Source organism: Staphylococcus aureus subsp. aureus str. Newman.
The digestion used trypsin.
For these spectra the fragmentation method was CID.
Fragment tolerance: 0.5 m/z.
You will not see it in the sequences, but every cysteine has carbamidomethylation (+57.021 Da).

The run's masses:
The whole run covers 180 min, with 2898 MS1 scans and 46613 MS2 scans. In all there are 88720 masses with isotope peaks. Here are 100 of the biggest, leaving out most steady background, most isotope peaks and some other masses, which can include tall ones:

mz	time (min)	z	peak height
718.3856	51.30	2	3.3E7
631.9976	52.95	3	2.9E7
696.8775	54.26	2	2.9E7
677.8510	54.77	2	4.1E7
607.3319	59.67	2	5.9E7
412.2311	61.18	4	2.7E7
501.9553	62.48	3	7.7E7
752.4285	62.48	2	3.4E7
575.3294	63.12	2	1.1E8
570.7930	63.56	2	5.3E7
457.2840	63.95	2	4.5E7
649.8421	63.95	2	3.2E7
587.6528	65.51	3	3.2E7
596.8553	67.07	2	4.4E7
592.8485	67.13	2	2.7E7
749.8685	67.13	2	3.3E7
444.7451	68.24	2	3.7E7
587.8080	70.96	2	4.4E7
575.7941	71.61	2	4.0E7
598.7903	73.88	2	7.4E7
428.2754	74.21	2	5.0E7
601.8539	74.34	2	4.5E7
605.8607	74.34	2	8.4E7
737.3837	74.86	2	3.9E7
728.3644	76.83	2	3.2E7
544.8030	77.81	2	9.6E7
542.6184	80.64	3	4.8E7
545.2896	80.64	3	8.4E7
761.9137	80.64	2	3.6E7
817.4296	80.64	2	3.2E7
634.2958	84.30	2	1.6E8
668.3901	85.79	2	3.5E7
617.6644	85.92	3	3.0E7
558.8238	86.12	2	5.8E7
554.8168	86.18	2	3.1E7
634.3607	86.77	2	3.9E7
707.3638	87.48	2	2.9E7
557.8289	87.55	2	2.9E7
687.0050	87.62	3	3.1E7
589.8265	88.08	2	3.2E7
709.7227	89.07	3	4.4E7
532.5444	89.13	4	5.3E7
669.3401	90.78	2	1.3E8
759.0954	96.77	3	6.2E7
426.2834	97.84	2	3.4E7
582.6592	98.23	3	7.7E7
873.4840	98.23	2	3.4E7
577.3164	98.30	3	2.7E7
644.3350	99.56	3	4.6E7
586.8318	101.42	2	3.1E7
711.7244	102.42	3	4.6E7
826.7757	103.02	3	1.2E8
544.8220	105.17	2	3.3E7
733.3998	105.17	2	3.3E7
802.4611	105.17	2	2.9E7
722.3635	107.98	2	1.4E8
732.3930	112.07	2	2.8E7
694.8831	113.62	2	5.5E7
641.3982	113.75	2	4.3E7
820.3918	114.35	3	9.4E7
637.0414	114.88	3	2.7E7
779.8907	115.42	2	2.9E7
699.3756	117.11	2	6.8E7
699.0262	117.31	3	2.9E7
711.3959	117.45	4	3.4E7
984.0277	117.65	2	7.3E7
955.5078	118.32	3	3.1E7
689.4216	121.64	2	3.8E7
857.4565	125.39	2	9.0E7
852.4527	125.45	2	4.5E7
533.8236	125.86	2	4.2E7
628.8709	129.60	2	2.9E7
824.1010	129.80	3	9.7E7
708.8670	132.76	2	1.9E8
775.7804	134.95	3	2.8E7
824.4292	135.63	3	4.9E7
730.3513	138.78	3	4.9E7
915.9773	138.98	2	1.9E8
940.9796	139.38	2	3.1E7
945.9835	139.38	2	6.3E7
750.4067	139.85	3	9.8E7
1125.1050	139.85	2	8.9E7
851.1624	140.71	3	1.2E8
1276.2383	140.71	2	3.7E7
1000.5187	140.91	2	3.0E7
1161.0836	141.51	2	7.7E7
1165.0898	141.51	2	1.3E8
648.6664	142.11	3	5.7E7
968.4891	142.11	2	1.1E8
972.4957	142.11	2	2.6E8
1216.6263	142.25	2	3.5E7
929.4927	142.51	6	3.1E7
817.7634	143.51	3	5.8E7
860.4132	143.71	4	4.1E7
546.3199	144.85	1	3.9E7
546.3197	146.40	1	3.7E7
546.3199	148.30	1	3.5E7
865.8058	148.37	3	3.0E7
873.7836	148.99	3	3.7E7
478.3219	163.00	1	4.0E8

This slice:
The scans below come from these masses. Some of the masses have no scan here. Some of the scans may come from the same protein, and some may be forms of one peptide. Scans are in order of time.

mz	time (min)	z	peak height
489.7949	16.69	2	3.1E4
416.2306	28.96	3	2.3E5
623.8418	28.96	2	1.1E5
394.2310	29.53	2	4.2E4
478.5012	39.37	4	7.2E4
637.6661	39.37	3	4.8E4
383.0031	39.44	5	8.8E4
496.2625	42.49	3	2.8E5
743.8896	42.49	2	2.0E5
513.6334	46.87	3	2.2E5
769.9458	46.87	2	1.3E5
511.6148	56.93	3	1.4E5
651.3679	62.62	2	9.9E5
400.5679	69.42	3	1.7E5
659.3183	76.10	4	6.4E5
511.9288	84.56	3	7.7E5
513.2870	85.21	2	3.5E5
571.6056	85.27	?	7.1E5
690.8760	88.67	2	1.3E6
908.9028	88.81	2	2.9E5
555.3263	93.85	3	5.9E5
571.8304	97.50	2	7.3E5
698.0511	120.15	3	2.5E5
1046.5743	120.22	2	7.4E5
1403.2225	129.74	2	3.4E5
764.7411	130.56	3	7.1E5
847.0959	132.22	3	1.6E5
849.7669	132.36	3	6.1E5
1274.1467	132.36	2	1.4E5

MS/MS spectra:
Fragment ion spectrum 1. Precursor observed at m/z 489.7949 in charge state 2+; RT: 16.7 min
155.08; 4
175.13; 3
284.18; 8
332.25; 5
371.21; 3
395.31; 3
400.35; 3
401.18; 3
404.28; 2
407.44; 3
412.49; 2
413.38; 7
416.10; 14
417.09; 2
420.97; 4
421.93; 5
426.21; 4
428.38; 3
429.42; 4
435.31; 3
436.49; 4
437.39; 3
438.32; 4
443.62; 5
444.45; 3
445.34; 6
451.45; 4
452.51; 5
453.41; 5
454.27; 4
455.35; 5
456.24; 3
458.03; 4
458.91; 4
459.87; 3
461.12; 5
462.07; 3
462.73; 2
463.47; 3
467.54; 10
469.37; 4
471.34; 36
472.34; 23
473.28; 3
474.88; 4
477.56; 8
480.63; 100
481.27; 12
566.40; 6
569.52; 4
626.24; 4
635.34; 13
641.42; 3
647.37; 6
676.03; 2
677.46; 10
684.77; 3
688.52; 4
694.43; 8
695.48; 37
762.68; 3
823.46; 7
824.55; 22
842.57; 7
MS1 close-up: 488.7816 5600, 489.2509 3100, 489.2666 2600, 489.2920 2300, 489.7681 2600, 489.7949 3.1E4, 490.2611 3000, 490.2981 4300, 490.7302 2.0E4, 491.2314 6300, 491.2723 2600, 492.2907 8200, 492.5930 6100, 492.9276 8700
Interpretation: FK[+8.0142]EQFK[+8.0142]K[+8.0142] (confident)
Source protein: DUF4393 domain-containing protein (NWMN_0274, A0A0H3KFS4)
Peaks accounted for: 480.63 -> precursor-18^2 | 695.48 -> y5 | 824.55 -> b6 | 677.46 -> y5-18 | 284.18 -> b2 | 413.38 -> b3 | 566.40 -> y4 | 688.52 -> b5 | 438.32 -> y3 | 395.31 -> b3-18

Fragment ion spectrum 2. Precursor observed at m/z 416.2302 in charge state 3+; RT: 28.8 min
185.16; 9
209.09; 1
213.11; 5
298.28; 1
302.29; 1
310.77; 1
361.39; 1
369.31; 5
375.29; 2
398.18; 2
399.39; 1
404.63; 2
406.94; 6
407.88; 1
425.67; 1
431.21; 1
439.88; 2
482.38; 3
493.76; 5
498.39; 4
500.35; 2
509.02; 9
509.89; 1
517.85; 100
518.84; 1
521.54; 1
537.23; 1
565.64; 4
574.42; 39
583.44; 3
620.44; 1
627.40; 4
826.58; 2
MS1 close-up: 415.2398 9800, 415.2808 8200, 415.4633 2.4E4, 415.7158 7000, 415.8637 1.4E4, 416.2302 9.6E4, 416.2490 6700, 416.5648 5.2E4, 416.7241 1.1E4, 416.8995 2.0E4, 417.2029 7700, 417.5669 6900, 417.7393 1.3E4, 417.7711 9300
Interpretation: VLAHAQEEAIR[+10.0083] (confident)
Source protein: ATP-dependent Clp protease ATP-binding subunit ClpC (clpC, Q99W78)
Peaks accounted for: 517.85 -> y9^2 | 574.42 -> y10^2 | 185.16 -> y1 | 509.02 -> y9-18^2 | 369.31 -> y3 | 213.11 -> b2 | 498.39 -> y4 | 627.40 -> y5 | 482.38 -> y8^2 | 375.29 -> b7^2 | 439.88 -> b8^2 | 620.44 -> b6

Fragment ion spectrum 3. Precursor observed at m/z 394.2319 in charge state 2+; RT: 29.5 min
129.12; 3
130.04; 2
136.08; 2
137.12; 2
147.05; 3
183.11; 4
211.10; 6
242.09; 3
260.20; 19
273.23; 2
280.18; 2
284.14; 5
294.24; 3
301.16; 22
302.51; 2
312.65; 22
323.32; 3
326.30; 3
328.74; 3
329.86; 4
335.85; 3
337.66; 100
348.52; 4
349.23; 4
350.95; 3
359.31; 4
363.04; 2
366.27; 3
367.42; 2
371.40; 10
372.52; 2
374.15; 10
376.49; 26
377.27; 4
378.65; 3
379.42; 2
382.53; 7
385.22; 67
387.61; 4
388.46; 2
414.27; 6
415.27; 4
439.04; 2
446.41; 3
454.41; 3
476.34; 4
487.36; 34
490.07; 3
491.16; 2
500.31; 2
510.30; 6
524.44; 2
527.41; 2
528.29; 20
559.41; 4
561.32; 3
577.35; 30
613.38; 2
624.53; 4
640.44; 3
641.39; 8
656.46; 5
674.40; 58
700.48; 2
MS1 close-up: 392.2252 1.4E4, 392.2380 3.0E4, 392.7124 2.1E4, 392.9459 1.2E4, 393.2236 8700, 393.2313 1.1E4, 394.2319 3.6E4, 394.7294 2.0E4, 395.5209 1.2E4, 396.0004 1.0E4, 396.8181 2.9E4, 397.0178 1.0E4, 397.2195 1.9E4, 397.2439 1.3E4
Interpretation: IPTSEIK (leaning)
Source protein: UPF0457 protein SAV2173 (SAV2173, Q931G8), if the peptide is right
Peaks accounted for: 337.66 -> y6^2 | 385.22 -> precursor-18^2 | 674.40 -> y6 | 577.35 -> y5 | 528.29 -> b5 | 260.20 -> y2 | 641.39 -> b6 | 211.10 -> b2 | 510.30 -> b5-18 | 284.14 -> a3 | 656.46 -> y6-18 | 559.41 -> y5-18 | 183.11 -> a2 | 476.34 -> y4 | 129.12 -> y1-18 | 147.05 -> y1 | 294.24 -> b3-18 | 613.38 -> a6

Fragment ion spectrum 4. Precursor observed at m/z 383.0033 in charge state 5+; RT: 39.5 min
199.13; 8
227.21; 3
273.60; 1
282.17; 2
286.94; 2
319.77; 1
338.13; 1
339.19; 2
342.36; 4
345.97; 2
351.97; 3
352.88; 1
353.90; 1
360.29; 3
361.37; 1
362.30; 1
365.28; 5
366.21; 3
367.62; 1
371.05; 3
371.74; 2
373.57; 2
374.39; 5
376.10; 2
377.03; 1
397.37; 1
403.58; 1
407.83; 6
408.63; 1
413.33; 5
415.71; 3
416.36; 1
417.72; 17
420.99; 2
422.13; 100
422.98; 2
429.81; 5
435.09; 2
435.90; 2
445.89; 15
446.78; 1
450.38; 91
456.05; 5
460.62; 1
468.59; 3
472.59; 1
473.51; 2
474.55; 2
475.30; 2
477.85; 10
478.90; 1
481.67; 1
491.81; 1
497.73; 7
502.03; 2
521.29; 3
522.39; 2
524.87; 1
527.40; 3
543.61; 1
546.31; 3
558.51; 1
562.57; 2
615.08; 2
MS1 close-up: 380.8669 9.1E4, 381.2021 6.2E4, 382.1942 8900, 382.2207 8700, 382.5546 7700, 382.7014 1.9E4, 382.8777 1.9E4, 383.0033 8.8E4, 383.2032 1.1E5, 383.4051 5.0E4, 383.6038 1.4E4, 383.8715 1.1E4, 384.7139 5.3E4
Interpretation: LIGHGQDHVGTLHYTPR[+10.0083] (confident)
Source protein: ATP-dependent Clp protease ATP-binding subunit ClpC (clpC, Q99W78)
Peaks accounted for: 477.85 -> y8^2 | 199.13 -> a2 | 365.28 -> y3-18 | 527.40 -> y9^2 | 546.31 -> y4 | 227.21 -> b2

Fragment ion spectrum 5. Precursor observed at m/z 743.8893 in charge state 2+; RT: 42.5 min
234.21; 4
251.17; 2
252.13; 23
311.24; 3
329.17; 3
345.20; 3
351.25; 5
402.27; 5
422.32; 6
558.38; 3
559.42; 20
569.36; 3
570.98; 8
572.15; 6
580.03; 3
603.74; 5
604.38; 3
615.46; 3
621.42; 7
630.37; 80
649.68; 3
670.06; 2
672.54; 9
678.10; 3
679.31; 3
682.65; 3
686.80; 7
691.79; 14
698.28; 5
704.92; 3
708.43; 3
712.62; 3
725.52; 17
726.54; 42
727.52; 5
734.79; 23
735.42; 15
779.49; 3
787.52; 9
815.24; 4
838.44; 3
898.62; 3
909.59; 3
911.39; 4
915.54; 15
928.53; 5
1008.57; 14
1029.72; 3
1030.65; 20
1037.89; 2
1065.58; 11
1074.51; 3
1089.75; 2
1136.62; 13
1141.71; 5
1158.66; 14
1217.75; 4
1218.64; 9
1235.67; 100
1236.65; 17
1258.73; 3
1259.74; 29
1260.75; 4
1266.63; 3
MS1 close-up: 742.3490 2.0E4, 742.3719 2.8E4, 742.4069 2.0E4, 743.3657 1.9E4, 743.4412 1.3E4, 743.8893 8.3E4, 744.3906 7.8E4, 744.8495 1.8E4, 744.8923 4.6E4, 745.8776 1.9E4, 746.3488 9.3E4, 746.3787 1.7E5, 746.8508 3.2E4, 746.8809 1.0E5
Interpretation: NITQDQDIHAVPK[+8.0142] (confident)
Source protein: UPF0457 protein SAV2173 (SAV2173, Q931G8)
Peaks accounted for: 1235.67 -> b11 | 630.37 -> y11^2 | 1259.74 -> y11 | 734.79 -> precursor-18^2 | 252.13 -> y2 | 1030.65 -> y9 | 559.42 -> y5 | 1236.65 -> b11 13C | 915.54 -> y8 | 1158.66 -> y10 | 1136.62 -> b10 | 1065.58 -> b9 | 1218.64 -> b11-17 | 672.54 -> y6 | 787.52 -> y7 | 422.32 -> y4 | 351.25 -> y3 | 928.53 -> b8 | 1141.71 -> y10-17 | 911.39 -> b8-17 | 234.21 -> y2-18 | 1217.75 -> b11-18 | 1260.75 -> y11 13C | 580.03 -> y10^2 | 311.24 -> b3-18 | 329.17 -> b3 | 898.62 -> y8-17

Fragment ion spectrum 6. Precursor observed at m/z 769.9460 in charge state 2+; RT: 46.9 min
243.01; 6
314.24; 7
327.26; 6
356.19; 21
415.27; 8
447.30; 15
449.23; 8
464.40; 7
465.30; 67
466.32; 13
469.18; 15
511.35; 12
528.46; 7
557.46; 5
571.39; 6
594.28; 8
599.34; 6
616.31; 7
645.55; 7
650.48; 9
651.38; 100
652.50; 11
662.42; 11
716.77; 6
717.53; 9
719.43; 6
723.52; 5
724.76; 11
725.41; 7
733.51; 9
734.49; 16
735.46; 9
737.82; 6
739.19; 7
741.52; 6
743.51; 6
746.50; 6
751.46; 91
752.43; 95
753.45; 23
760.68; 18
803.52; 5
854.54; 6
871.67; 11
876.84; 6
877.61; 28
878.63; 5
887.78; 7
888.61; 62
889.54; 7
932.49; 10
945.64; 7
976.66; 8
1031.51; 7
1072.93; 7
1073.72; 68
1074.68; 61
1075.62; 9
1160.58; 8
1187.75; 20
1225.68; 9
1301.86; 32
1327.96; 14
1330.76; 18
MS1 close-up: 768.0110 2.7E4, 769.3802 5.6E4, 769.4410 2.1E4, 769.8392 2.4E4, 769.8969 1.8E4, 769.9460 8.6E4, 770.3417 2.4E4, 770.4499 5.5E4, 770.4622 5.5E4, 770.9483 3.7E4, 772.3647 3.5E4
Interpretation: TK[+8.0142]NNPVLIGEPGVGK[+8.0142] (confident)
Source protein: ATP-dependent Clp protease ATP-binding subunit ClpC (clpC, Q99W78) (or a close relative)
Peaks accounted for: 651.38 -> y7 | 1073.72 -> y11 | 465.30 -> y5 | 888.61 -> b8 | 1301.86 -> y13 | 877.61 -> y9 | 1187.75 -> y12 | 447.30 -> y5-18 | 466.32 -> b4 | 662.42 -> b6 | 652.50 -> y7 13C | 976.66 -> y10 | 449.23 -> b4-17 | 945.64 -> b9 | 645.55 -> b6-17 | 889.54 -> b8 13C | 719.43 -> y14^2 | 746.50 -> y8-18 | 878.63 -> y9 13C

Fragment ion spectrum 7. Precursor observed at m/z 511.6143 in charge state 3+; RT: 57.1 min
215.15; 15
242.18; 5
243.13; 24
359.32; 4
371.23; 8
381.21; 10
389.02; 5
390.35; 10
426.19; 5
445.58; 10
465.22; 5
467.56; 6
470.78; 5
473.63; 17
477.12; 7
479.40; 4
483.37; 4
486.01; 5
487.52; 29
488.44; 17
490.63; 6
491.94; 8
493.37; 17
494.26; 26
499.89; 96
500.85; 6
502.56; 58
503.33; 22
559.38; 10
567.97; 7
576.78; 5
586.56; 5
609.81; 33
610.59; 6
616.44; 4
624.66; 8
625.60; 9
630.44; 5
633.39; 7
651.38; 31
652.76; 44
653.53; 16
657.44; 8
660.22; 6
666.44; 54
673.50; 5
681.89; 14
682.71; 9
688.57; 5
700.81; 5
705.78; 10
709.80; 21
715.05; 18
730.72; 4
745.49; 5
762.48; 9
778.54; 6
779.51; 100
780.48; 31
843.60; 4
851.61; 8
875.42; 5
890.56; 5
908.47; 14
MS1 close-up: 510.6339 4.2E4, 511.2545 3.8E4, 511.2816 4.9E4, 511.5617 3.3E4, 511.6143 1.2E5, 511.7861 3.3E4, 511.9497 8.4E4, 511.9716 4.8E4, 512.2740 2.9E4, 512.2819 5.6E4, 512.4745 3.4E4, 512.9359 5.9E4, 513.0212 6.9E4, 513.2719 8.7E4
Interpretation: NSLTHHSFVEIIK[+8.0142] (confident)
Source protein: DUF4393 domain-containing protein (NWMN_0274, A0A0H3KFS4)
Peaks accounted for: 666.44 -> y11^2 | 609.81 -> y10^2 | 709.80 -> y12^2 | 493.37 -> y4-17 | 473.63 -> y12^3 | 559.38 -> y9^2 | 381.21 -> y3 | 657.44 -> y11-18^2 | 633.39 -> b11^2 | 576.78 -> b10^2 | 843.60 -> y7

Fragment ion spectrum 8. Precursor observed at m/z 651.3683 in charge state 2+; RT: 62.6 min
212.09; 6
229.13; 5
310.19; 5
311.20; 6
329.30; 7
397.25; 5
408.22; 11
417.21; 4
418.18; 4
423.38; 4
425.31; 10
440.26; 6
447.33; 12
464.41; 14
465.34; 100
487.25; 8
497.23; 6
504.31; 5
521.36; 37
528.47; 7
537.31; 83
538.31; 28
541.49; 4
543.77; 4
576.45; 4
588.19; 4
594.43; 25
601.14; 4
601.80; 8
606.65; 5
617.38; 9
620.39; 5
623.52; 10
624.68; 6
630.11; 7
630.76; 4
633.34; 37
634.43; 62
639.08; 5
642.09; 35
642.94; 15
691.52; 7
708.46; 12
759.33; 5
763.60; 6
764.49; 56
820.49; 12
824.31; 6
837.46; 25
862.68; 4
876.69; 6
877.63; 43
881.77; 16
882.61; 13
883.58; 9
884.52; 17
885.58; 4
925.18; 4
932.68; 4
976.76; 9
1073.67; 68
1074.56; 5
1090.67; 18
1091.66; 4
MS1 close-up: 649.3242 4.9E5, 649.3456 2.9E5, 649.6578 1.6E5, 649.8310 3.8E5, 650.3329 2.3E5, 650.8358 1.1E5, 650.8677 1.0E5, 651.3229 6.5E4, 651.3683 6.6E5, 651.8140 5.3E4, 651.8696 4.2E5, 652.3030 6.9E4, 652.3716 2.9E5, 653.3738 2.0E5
Relative to scan 6, this peptide measures about 237.16 Da lighter. Recurring here: scan 6's y5, y9, y10 and y11. Shifted by that mass: scan 6's b4 to 229.13 (b2 here), b6 to 425.31 (b4 here), b9 to 708.46 (b7 here).
Interpretation: NNPVLIGEPGVGK[+8.0142] (confident)
Source protein: ATP-dependent Clp protease ATP-binding subunit ClpC (clpC, Q99W78) (or a close relative)
Peaks accounted for: 465.34 -> y5 | 537.31 -> y11^2 | 1073.67 -> y11 | 764.49 -> y8 | 877.63 -> y9 | 521.36 -> b5-17 | 642.09 -> precursor-18^2 | 538.31 -> b5 | 837.46 -> b8 | 594.43 -> y6 | 1090.67 -> b11 | 447.33 -> y5-18 | 708.46 -> b7 | 820.49 -> b8-17 | 408.22 -> b4-17 | 425.31 -> b4 | 976.76 -> y10 | 691.52 -> b7-17 | 212.09 -> b2-17 | 311.20 -> y3 | 229.13 -> b2 | 397.25 -> a4 | 1074.56 -> y11 13C | 576.45 -> y6-18 | 1091.66 -> b11 13C

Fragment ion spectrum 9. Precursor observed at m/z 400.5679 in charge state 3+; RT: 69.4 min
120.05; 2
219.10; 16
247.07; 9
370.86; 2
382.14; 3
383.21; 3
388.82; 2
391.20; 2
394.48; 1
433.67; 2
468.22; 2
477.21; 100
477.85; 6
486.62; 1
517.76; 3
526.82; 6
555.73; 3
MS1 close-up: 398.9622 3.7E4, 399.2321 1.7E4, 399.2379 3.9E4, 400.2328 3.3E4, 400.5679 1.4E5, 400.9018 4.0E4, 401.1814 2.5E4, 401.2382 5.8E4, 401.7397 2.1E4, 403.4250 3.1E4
Interpretation: FVSGLEFVK[+8.0142]R[+10.0083] (fairly confident)
Source protein: DUF4393 domain-containing protein (NWMN_0274, A0A0H3KFS4)
Peaks accounted for: 477.21 -> y8^2 | 219.10 -> a2 | 247.07 -> b2 | 526.82 -> y9^2 | 517.76 -> y9-18^2 | 433.67 -> y7^2

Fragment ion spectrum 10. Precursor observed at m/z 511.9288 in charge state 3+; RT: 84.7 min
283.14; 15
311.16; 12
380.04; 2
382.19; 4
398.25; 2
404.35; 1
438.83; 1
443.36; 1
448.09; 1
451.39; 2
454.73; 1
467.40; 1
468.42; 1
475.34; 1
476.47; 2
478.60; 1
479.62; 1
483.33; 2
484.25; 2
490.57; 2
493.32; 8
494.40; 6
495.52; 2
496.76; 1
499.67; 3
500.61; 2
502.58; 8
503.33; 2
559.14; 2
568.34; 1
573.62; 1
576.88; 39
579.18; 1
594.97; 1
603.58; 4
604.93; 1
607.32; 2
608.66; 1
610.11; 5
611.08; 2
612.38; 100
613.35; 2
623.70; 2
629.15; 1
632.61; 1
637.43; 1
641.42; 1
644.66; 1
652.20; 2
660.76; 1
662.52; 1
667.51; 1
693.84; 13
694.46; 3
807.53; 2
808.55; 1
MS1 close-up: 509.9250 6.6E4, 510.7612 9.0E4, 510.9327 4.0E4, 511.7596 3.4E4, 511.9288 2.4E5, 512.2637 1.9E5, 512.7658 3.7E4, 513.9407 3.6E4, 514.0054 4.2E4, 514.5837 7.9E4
Interpretation: FYAPQFLNHFNK[+8.0142] (confident)
Source protein: DUF4393 domain-containing protein (NWMN_0274, A0A0H3KFS4)
Peaks accounted for: 612.38 -> y10^2 | 576.88 -> y9^2 | 283.14 -> a2 | 693.84 -> y11^2 | 311.16 -> b2 | 382.19 -> b3

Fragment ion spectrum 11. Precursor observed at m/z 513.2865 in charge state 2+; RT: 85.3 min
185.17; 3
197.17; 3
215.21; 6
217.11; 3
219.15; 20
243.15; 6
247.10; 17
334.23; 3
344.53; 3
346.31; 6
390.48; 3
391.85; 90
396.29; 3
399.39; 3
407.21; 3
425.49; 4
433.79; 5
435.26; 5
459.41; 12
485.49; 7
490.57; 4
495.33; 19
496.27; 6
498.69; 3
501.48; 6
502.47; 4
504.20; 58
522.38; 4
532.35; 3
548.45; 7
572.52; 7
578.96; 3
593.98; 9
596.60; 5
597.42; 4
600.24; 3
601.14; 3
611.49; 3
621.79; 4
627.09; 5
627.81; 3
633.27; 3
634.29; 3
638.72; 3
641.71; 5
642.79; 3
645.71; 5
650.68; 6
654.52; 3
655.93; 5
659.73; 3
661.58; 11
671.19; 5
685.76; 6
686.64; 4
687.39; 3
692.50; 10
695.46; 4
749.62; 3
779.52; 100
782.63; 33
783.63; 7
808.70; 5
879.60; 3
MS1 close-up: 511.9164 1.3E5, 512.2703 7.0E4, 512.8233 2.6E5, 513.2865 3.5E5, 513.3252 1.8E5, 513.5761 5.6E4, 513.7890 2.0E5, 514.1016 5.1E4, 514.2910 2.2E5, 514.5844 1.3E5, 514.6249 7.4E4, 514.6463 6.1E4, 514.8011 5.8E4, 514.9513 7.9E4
Interpretation: FVSGLEFVK (fairly confident)
Source protein: DUF4393 domain-containing protein (NWMN_0274, A0A0H3KFS4)
Peaks accounted for: 779.52 -> y7 | 219.15 -> a2 | 247.10 -> b2 | 692.50 -> y6 | 522.38 -> y4 | 334.23 -> b3 | 879.60 -> b8 | 633.27 -> b6

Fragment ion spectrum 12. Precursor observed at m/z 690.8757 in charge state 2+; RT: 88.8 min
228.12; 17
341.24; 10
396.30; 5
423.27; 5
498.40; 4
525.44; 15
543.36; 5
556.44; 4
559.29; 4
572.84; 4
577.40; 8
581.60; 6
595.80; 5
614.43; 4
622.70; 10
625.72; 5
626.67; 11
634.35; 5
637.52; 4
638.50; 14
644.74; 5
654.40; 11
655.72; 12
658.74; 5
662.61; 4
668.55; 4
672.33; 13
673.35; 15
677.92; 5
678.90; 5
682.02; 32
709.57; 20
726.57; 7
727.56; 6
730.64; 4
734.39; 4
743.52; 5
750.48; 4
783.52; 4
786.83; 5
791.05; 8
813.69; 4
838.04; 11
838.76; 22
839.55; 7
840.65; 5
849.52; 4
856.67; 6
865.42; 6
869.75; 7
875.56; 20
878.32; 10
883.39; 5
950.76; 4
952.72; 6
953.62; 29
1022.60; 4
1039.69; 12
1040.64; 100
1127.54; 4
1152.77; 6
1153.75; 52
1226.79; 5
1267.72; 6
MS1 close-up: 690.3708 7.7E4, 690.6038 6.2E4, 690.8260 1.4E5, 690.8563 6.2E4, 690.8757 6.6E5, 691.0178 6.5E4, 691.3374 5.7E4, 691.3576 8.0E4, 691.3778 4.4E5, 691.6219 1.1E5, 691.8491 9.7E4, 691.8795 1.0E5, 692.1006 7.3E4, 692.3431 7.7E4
Interpretation: INISDEAIEAAVK[+8.0142] (confident)
Source protein: ATP-dependent Clp protease ATP-binding subunit ClpC (clpC, Q99W78)
Peaks accounted for: 1040.64 -> y10 | 1153.75 -> y11 | 682.02 -> precursor-18^2 | 953.62 -> y9 | 838.76 -> y8 | 709.57 -> y7 | 228.12 -> b2 | 525.44 -> y5 | 638.50 -> y6 | 672.33 -> b6 | 1039.69 -> b10-17 | 654.40 -> b6-18 | 341.24 -> b3 | 577.40 -> y11^2 | 726.57 -> b7-17 | 856.67 -> b8 | 1267.72 -> y12 | 743.52 -> b7 | 1226.79 -> b12 | 543.36 -> b5 | 396.30 -> y4 | 1127.54 -> b11 | 1022.60 -> y10-18

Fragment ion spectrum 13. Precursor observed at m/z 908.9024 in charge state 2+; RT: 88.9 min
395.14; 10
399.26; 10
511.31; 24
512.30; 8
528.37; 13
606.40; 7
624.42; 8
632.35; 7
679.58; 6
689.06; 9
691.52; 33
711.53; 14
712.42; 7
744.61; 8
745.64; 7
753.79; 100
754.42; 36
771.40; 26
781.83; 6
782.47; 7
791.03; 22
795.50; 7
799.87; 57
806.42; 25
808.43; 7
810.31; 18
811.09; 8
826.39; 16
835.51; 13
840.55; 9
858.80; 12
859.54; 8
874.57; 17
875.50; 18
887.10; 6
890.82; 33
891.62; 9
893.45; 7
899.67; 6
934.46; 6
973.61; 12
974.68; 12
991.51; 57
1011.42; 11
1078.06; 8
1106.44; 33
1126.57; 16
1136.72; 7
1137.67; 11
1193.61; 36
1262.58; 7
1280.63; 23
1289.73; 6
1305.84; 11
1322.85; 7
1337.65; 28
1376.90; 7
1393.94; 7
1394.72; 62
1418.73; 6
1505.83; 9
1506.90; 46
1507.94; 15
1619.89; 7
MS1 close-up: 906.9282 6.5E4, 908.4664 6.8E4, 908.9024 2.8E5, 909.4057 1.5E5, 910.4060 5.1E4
Interpretation: FAGFGGSSDGQDYETIR[+10.0083] (confident)
Source protein: ATP-dependent Clp protease ATP-binding subunit ClpC (clpC, Q99W78)
Peaks accounted for: 1394.72 -> y13 | 799.87 -> y15^2 | 991.51 -> y8 | 1193.61 -> y10 | 691.52 -> y5 | 1106.44 -> y9 | 1337.65 -> y12 | 771.40 -> y14^2 | 806.42 -> y6 | 511.31 -> y4-17 | 1280.63 -> y11 | 791.03 -> y15-18^2 | 826.39 -> b9 | 1126.57 -> b12 | 835.51 -> y16^2 | 528.37 -> y4 | 973.61 -> y8-18 | 1011.42 -> b11 | 399.26 -> y3 | 689.06 -> y13-18^2 | 512.30 -> y4-17 13C | 624.42 -> b7 | 808.43 -> b9-18 | 1262.58 -> y11-18 | 606.40 -> b7-18 | 934.46 -> y7 | 1418.73 -> b14 | 1289.73 -> b13

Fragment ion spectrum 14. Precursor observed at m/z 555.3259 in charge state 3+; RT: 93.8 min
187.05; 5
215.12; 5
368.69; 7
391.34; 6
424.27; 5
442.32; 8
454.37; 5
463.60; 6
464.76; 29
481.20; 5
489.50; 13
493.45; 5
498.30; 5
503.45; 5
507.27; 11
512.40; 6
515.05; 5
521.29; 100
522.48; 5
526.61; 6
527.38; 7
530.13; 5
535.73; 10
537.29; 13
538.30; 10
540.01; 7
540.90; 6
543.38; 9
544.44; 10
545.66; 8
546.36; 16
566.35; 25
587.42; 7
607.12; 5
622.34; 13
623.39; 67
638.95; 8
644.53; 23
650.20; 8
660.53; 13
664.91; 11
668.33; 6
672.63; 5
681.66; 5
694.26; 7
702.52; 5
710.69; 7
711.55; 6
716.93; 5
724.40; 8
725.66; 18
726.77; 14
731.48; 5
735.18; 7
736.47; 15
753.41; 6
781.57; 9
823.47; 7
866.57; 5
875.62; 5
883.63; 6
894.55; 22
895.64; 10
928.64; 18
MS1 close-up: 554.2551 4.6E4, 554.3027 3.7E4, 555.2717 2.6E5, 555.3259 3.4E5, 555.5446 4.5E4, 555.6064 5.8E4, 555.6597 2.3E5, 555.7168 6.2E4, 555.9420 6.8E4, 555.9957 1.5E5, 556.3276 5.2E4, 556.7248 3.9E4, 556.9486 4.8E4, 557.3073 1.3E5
Interpretation: R[+10.0083]PIGSFIFLGPTGVGK[+8.0142] (tentative); or R[+10.0083]PIGSFLFLGPTGVGK[+8.0142] (tentative)
Leucine and isoleucine cannot be told apart here.
Source protein: ATP-dependent Clp protease ATP-binding subunit ClpC (clpC, Q99W78) (or a close relative)
Peaks accounted for (first sequence): 521.29 -> b5 or b9^2 | 623.39 -> y7 | 464.76 -> b8^2 | 566.35 -> y6 | 644.53 -> y13^2 | 928.64 -> b8 | 736.47 -> y8 | 781.57 -> b7 | 442.32 -> y9^2 | 368.69 -> y8^2 | 883.63 -> y9

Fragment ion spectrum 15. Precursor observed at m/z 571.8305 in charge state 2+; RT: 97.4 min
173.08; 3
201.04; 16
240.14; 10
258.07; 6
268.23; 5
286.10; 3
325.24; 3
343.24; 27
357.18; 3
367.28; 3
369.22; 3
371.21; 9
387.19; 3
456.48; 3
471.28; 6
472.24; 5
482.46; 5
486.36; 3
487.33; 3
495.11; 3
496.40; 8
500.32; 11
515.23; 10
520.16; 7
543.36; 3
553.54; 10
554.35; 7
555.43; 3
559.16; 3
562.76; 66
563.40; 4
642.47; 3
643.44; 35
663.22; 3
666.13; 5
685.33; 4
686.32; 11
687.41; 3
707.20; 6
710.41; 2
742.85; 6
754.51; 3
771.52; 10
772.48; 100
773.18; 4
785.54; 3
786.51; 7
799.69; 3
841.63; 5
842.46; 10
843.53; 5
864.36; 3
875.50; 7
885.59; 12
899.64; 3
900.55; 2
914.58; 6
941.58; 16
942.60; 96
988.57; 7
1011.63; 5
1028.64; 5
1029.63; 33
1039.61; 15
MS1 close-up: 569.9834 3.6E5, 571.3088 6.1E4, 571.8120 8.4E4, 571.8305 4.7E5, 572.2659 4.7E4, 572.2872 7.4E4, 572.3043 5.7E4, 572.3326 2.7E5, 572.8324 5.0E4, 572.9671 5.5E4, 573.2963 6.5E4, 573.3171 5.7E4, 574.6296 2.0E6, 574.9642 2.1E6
Interpretation: LSGIEFEVLK[+8.0142] (confident)
Source protein: DUF4393 domain-containing protein (NWMN_0274, A0A0H3KFS4)
Peaks accounted for: 772.48 -> y6 | 942.60 -> y8 | 562.76 -> precursor-18^2 | 643.44 -> y5 | 1029.63 -> y9 | 343.24 -> a4 | 201.04 -> b2 | 885.59 -> y7 | 500.32 -> b5 | 515.23 -> y9^2 | 240.14 -> b3-18 | 371.21 -> b4 | 496.40 -> y4 | 875.50 -> b8 | 988.57 -> b9 | 268.23 -> y2 | 1011.63 -> y9-18 | 173.08 -> a2 | 754.51 -> y6-18 | 367.28 -> y3

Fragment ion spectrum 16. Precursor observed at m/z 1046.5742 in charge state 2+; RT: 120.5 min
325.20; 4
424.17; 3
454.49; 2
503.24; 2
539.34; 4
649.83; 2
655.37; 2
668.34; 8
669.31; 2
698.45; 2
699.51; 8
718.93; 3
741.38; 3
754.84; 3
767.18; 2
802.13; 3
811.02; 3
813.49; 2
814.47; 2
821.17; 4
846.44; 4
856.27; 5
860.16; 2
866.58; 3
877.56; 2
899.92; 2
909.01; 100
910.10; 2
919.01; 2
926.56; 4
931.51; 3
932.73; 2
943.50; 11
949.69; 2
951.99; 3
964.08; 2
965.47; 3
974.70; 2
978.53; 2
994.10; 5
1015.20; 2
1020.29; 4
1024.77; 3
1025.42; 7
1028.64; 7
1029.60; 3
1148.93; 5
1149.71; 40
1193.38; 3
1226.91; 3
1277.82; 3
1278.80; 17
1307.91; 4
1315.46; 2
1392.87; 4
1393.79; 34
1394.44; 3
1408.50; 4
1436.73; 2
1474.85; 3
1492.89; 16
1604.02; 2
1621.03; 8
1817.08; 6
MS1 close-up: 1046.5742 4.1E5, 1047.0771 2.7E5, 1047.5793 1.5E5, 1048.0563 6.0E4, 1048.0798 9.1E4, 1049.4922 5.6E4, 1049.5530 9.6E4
Interpretation: FQPVQVDEPSVVDTVAILK[+8.0142] (confident)
Source protein: ATP-dependent Clp protease ATP-binding subunit ClpC (clpC, Q99W78)
Peaks accounted for: 909.01 -> y17^2 | 1149.71 -> y11 | 1393.79 -> y13 | 1278.80 -> y12 | 1492.89 -> y14 | 943.50 -> b8 | 1621.03 -> y15 | 699.51 -> b6 | 1817.08 -> y17 | 926.56 -> b8-17 | 866.58 -> y8 | 1474.85 -> y14-18 | 811.02 -> y15^2 | 814.47 -> b7

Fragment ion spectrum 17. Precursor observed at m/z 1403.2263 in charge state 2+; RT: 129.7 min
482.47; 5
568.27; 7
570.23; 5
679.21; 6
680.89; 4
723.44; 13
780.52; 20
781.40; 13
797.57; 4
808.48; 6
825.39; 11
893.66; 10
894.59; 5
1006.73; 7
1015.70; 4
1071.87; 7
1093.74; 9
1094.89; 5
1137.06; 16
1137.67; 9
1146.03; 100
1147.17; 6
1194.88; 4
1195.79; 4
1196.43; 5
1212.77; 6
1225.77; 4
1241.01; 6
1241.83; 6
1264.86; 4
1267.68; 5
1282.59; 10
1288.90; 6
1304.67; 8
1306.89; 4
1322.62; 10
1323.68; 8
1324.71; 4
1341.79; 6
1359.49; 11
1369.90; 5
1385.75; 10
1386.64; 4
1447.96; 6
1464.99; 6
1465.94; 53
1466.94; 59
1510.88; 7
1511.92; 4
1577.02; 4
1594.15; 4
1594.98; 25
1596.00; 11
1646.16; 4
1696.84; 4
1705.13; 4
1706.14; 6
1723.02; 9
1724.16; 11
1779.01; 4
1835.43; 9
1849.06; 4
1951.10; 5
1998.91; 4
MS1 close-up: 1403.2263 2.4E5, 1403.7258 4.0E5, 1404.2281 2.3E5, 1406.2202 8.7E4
Interpretation: EISSVPENNLQEPQFSLLGPALEASK[+8.0142] (fairly confident)
Source protein: DUF4393 domain-containing protein (NWMN_0274, A0A0H3KFS4)
Peaks accounted for: 1146.03 -> y21^2 | 1466.94 -> y14 13C | 1465.94 -> y14 | 1594.98 -> y15 | 780.52 -> y8 | 781.40 -> y8 13C | 723.44 -> y7 | 1596.00 -> y15 13C | 1724.16 -> y16 13C | 1322.62 -> b12-18 | 893.66 -> y9 | 1282.59 -> y24^2 | 1723.02 -> y16 | 1093.74 -> y11 | 1006.73 -> y10 | 1447.96 -> y14-18 | 1094.89 -> y11 13C | 894.59 -> y9 13C | 1577.02 -> y15-18 | 1705.13 -> y16-18

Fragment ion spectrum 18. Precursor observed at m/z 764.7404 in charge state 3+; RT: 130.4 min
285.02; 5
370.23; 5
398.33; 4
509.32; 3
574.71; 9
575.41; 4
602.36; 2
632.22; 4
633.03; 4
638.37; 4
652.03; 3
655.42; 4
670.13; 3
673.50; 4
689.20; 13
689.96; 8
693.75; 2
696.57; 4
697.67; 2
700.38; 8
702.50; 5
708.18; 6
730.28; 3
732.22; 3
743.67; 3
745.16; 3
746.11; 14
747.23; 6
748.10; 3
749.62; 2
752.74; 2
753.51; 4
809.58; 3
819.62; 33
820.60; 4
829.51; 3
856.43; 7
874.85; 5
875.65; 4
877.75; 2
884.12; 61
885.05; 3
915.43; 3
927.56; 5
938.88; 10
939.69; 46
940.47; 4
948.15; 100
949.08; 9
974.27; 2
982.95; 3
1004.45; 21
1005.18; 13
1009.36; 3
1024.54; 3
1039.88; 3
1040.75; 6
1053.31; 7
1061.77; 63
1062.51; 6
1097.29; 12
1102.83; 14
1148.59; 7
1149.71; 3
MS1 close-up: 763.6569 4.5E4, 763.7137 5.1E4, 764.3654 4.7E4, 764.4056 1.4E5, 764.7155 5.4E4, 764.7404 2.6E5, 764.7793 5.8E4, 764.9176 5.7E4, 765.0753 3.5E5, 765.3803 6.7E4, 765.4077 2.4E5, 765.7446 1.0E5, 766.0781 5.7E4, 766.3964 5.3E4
Interpretation: VANIQEFLNDPLEIEEFK[+8.0142]K[+8.0142] (confident)
Source protein: Lipoate--protein ligase 1 (SAV1028, A0A0H3JR16)
Peaks accounted for: 948.15 -> y15^2 | 1061.77 -> y17^2 | 884.12 -> y14^2 | 819.62 -> y13^2 | 1004.45 -> y16^2 | 746.11 -> y12^2 | 689.20 -> y11^2 | 1097.29 -> y18^2 | 938.88 -> y15-18^2 or y7 | 574.71 -> y9^2 | 1148.59 -> y9 | 285.02 -> b3 | 398.33 -> b4 | 655.42 -> b6 | 915.43 -> b8 | 509.32 -> b5-17 | 809.58 -> y6 | 1149.71 -> y9 13C

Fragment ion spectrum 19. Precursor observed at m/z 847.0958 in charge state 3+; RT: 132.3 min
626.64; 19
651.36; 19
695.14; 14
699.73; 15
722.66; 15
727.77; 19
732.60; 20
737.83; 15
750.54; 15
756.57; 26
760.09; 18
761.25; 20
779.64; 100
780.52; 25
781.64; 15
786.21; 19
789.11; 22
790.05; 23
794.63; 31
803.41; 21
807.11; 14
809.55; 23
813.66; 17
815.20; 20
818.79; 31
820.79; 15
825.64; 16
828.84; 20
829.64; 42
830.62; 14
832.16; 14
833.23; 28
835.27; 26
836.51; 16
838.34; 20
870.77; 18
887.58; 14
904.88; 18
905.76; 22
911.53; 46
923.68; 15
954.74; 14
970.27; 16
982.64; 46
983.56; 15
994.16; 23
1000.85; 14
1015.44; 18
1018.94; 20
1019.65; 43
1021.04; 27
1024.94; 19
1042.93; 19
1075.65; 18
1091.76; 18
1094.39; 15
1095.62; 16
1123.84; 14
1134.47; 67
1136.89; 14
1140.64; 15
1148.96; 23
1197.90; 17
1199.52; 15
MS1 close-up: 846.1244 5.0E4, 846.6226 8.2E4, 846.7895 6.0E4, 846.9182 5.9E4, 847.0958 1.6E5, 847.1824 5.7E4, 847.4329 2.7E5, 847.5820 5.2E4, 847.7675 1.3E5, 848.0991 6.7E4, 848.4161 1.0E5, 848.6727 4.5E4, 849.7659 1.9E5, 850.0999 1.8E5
Interpretation: FISNNNITDPTLNLAMEEYVLK (fairly confident)
Source protein: Lipoate--protein ligase 1 (SAV1028, A0A0H3JR16)
Peaks accounted for: 779.64 -> b14^2 | 982.64 -> y8 or y17^2 | 911.53 -> y7 | 1019.65 -> b9 | 818.79 -> y14^2 | 803.41 -> b7 | 815.20 -> b15^2 | 761.25 -> y13^2 | 651.36 -> y5 | 1095.62 -> y9

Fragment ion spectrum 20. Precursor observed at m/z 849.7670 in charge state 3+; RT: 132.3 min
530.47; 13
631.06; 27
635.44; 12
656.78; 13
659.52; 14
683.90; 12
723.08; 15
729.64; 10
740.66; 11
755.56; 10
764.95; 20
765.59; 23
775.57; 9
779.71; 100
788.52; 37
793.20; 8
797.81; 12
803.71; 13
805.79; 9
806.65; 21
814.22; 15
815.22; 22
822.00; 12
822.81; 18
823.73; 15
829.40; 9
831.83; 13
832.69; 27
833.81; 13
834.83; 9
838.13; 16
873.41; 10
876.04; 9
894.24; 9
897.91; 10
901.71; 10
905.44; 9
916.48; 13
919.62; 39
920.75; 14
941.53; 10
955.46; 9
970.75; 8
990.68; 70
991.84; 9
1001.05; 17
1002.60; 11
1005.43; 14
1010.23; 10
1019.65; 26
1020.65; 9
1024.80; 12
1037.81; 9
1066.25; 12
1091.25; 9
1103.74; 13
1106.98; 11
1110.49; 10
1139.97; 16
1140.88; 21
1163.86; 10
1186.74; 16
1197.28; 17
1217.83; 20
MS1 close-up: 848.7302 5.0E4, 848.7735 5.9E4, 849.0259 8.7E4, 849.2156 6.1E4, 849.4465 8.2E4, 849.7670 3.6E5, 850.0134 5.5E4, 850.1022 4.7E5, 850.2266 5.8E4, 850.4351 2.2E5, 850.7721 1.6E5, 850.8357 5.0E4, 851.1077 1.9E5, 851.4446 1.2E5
Compared with scan 19, the neutral mass is about 8.01 Da heavier. The peaks in common include that scan's b9, b14^2 and b15^2. Moved by the same mass, divided by the ion's charge: scan 19's y5 to 659.52, y7 to 919.62, y9 to 1103.74, y14^2 to 822.81.
Interpretation: FISNNNITDPTLNLAMEEYVLK[+8.0142] (fairly confident)
Source protein: Lipoate--protein ligase 1 (SAV1028, A0A0H3JR16)
Peaks accounted for: 779.71 -> b14^2 | 990.68 -> y8 | 919.62 -> y7 | 788.52 -> y6 | 1019.65 -> b9 | 815.22 -> b15^2 | 1140.88 -> b20^2 | 1217.83 -> y10 | 822.81 -> y14^2 | 1197.28 -> b21^2 | 723.08 -> b13^2 | 659.52 -> y5 | 920.75 -> y7 13C | 530.47 -> y4 | 1103.74 -> y9 | 1002.60 -> b9-17 | 991.84 -> y8 13C | 775.57 -> a7 | 1091.25 -> b19^2 | 1020.65 -> b9 13C

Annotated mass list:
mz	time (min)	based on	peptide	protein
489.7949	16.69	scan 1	FK[+8.0142]EQFK[+8.0142]K[+8.0142]	DUF4393 domain-containing protein (A0A0H3KFS4)
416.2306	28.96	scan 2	VLAHAQEEAIR[+10.0083]	clpC
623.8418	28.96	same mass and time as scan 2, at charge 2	VLAHAQEEAIR[+10.0083]	clpC
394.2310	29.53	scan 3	IPTSEIK (uncertain)	SAV2173, if the peptide is right
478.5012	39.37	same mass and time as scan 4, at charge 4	LIGHGQDHVGTLHYTPR[+10.0083]	clpC
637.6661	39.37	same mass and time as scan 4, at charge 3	LIGHGQDHVGTLHYTPR[+10.0083]	clpC
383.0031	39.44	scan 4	LIGHGQDHVGTLHYTPR[+10.0083]	clpC
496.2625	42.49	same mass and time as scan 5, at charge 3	NITQDQDIHAVPK[+8.0142]	SAV2173
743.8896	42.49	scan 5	NITQDQDIHAVPK[+8.0142]	SAV2173
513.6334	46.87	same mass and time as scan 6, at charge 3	TK[+8.0142]NNPVLIGEPGVGK[+8.0142]	clpC (or a close relative)
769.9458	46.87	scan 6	TK[+8.0142]NNPVLIGEPGVGK[+8.0142]	clpC (or a close relative)
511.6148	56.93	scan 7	NSLTHHSFVEIIK[+8.0142]	DUF4393 domain-containing protein (A0A0H3KFS4)
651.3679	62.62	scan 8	NNPVLIGEPGVGK[+8.0142]	clpC (or a close relative)
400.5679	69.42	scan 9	FVSGLEFVK[+8.0142]R[+10.0083]	DUF4393 domain-containing protein (A0A0H3KFS4)
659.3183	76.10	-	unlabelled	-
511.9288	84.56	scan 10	FYAPQFLNHFNK[+8.0142]	DUF4393 domain-containing protein (A0A0H3KFS4)
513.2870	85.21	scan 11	FVSGLEFVK	DUF4393 domain-containing protein (A0A0H3KFS4)
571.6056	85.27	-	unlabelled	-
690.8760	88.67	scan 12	INISDEAIEAAVK[+8.0142]	clpC
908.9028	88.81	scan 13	FAGFGGSSDGQDYETIR[+10.0083]	clpC
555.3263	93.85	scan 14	R[+10.0083]PIGSFIFLGPTGVGK[+8.0142] (I or L uncertain)	clpC (or a close relative)
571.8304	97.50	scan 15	LSGIEFEVLK[+8.0142]	DUF4393 domain-containing protein (A0A0H3KFS4)
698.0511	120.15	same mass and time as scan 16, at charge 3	FQPVQVDEPSVVDTVAILK[+8.0142]	clpC
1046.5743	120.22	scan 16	FQPVQVDEPSVVDTVAILK[+8.0142]	clpC
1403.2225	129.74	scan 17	EISSVPENNLQEPQFSLLGPALEASK[+8.0142]	DUF4393 domain-containing protein (A0A0H3KFS4)
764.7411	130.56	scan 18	VANIQEFLNDPLEIEEFK[+8.0142]K[+8.0142]	SAV1028
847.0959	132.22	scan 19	FISNNNITDPTLNLAMEEYVLK	SAV1028
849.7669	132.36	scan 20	FISNNNITDPTLNLAMEEYVLK[+8.0142]	SAV1028
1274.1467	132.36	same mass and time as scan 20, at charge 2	FISNNNITDPTLNLAMEEYVLK[+8.0142]	SAV1028

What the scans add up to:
- Scans 1, 7, 9, 10, 11, 15 and 17: 7 peptides of DUF4393 domain-containing protein (NWMN_0274, A0A0H3KFS4). These scans cover residues 53-85, 110-122, 205-216, 223-232 and 246-255 of its 285 residues.
- Scans 2, 4, 6, 8, 12, 13, 14 and 16: 8 peptides of ATP-dependent Clp protease ATP-binding subunit ClpC (clpC, Q99W78). These scans cover residues 13-23, 67-83, 200-214, 334-352, 364-376, 536-551 and 670-686 of its 818 residues. 3 of the peptides could also come from a close relative.
- Scans 18, 19 and 20: 2 peptides of Lipoate--protein ligase 1 (SAV1028, A0A0H3JR16). These scans cover residues 3-24 and 182-200 of its 328 residues.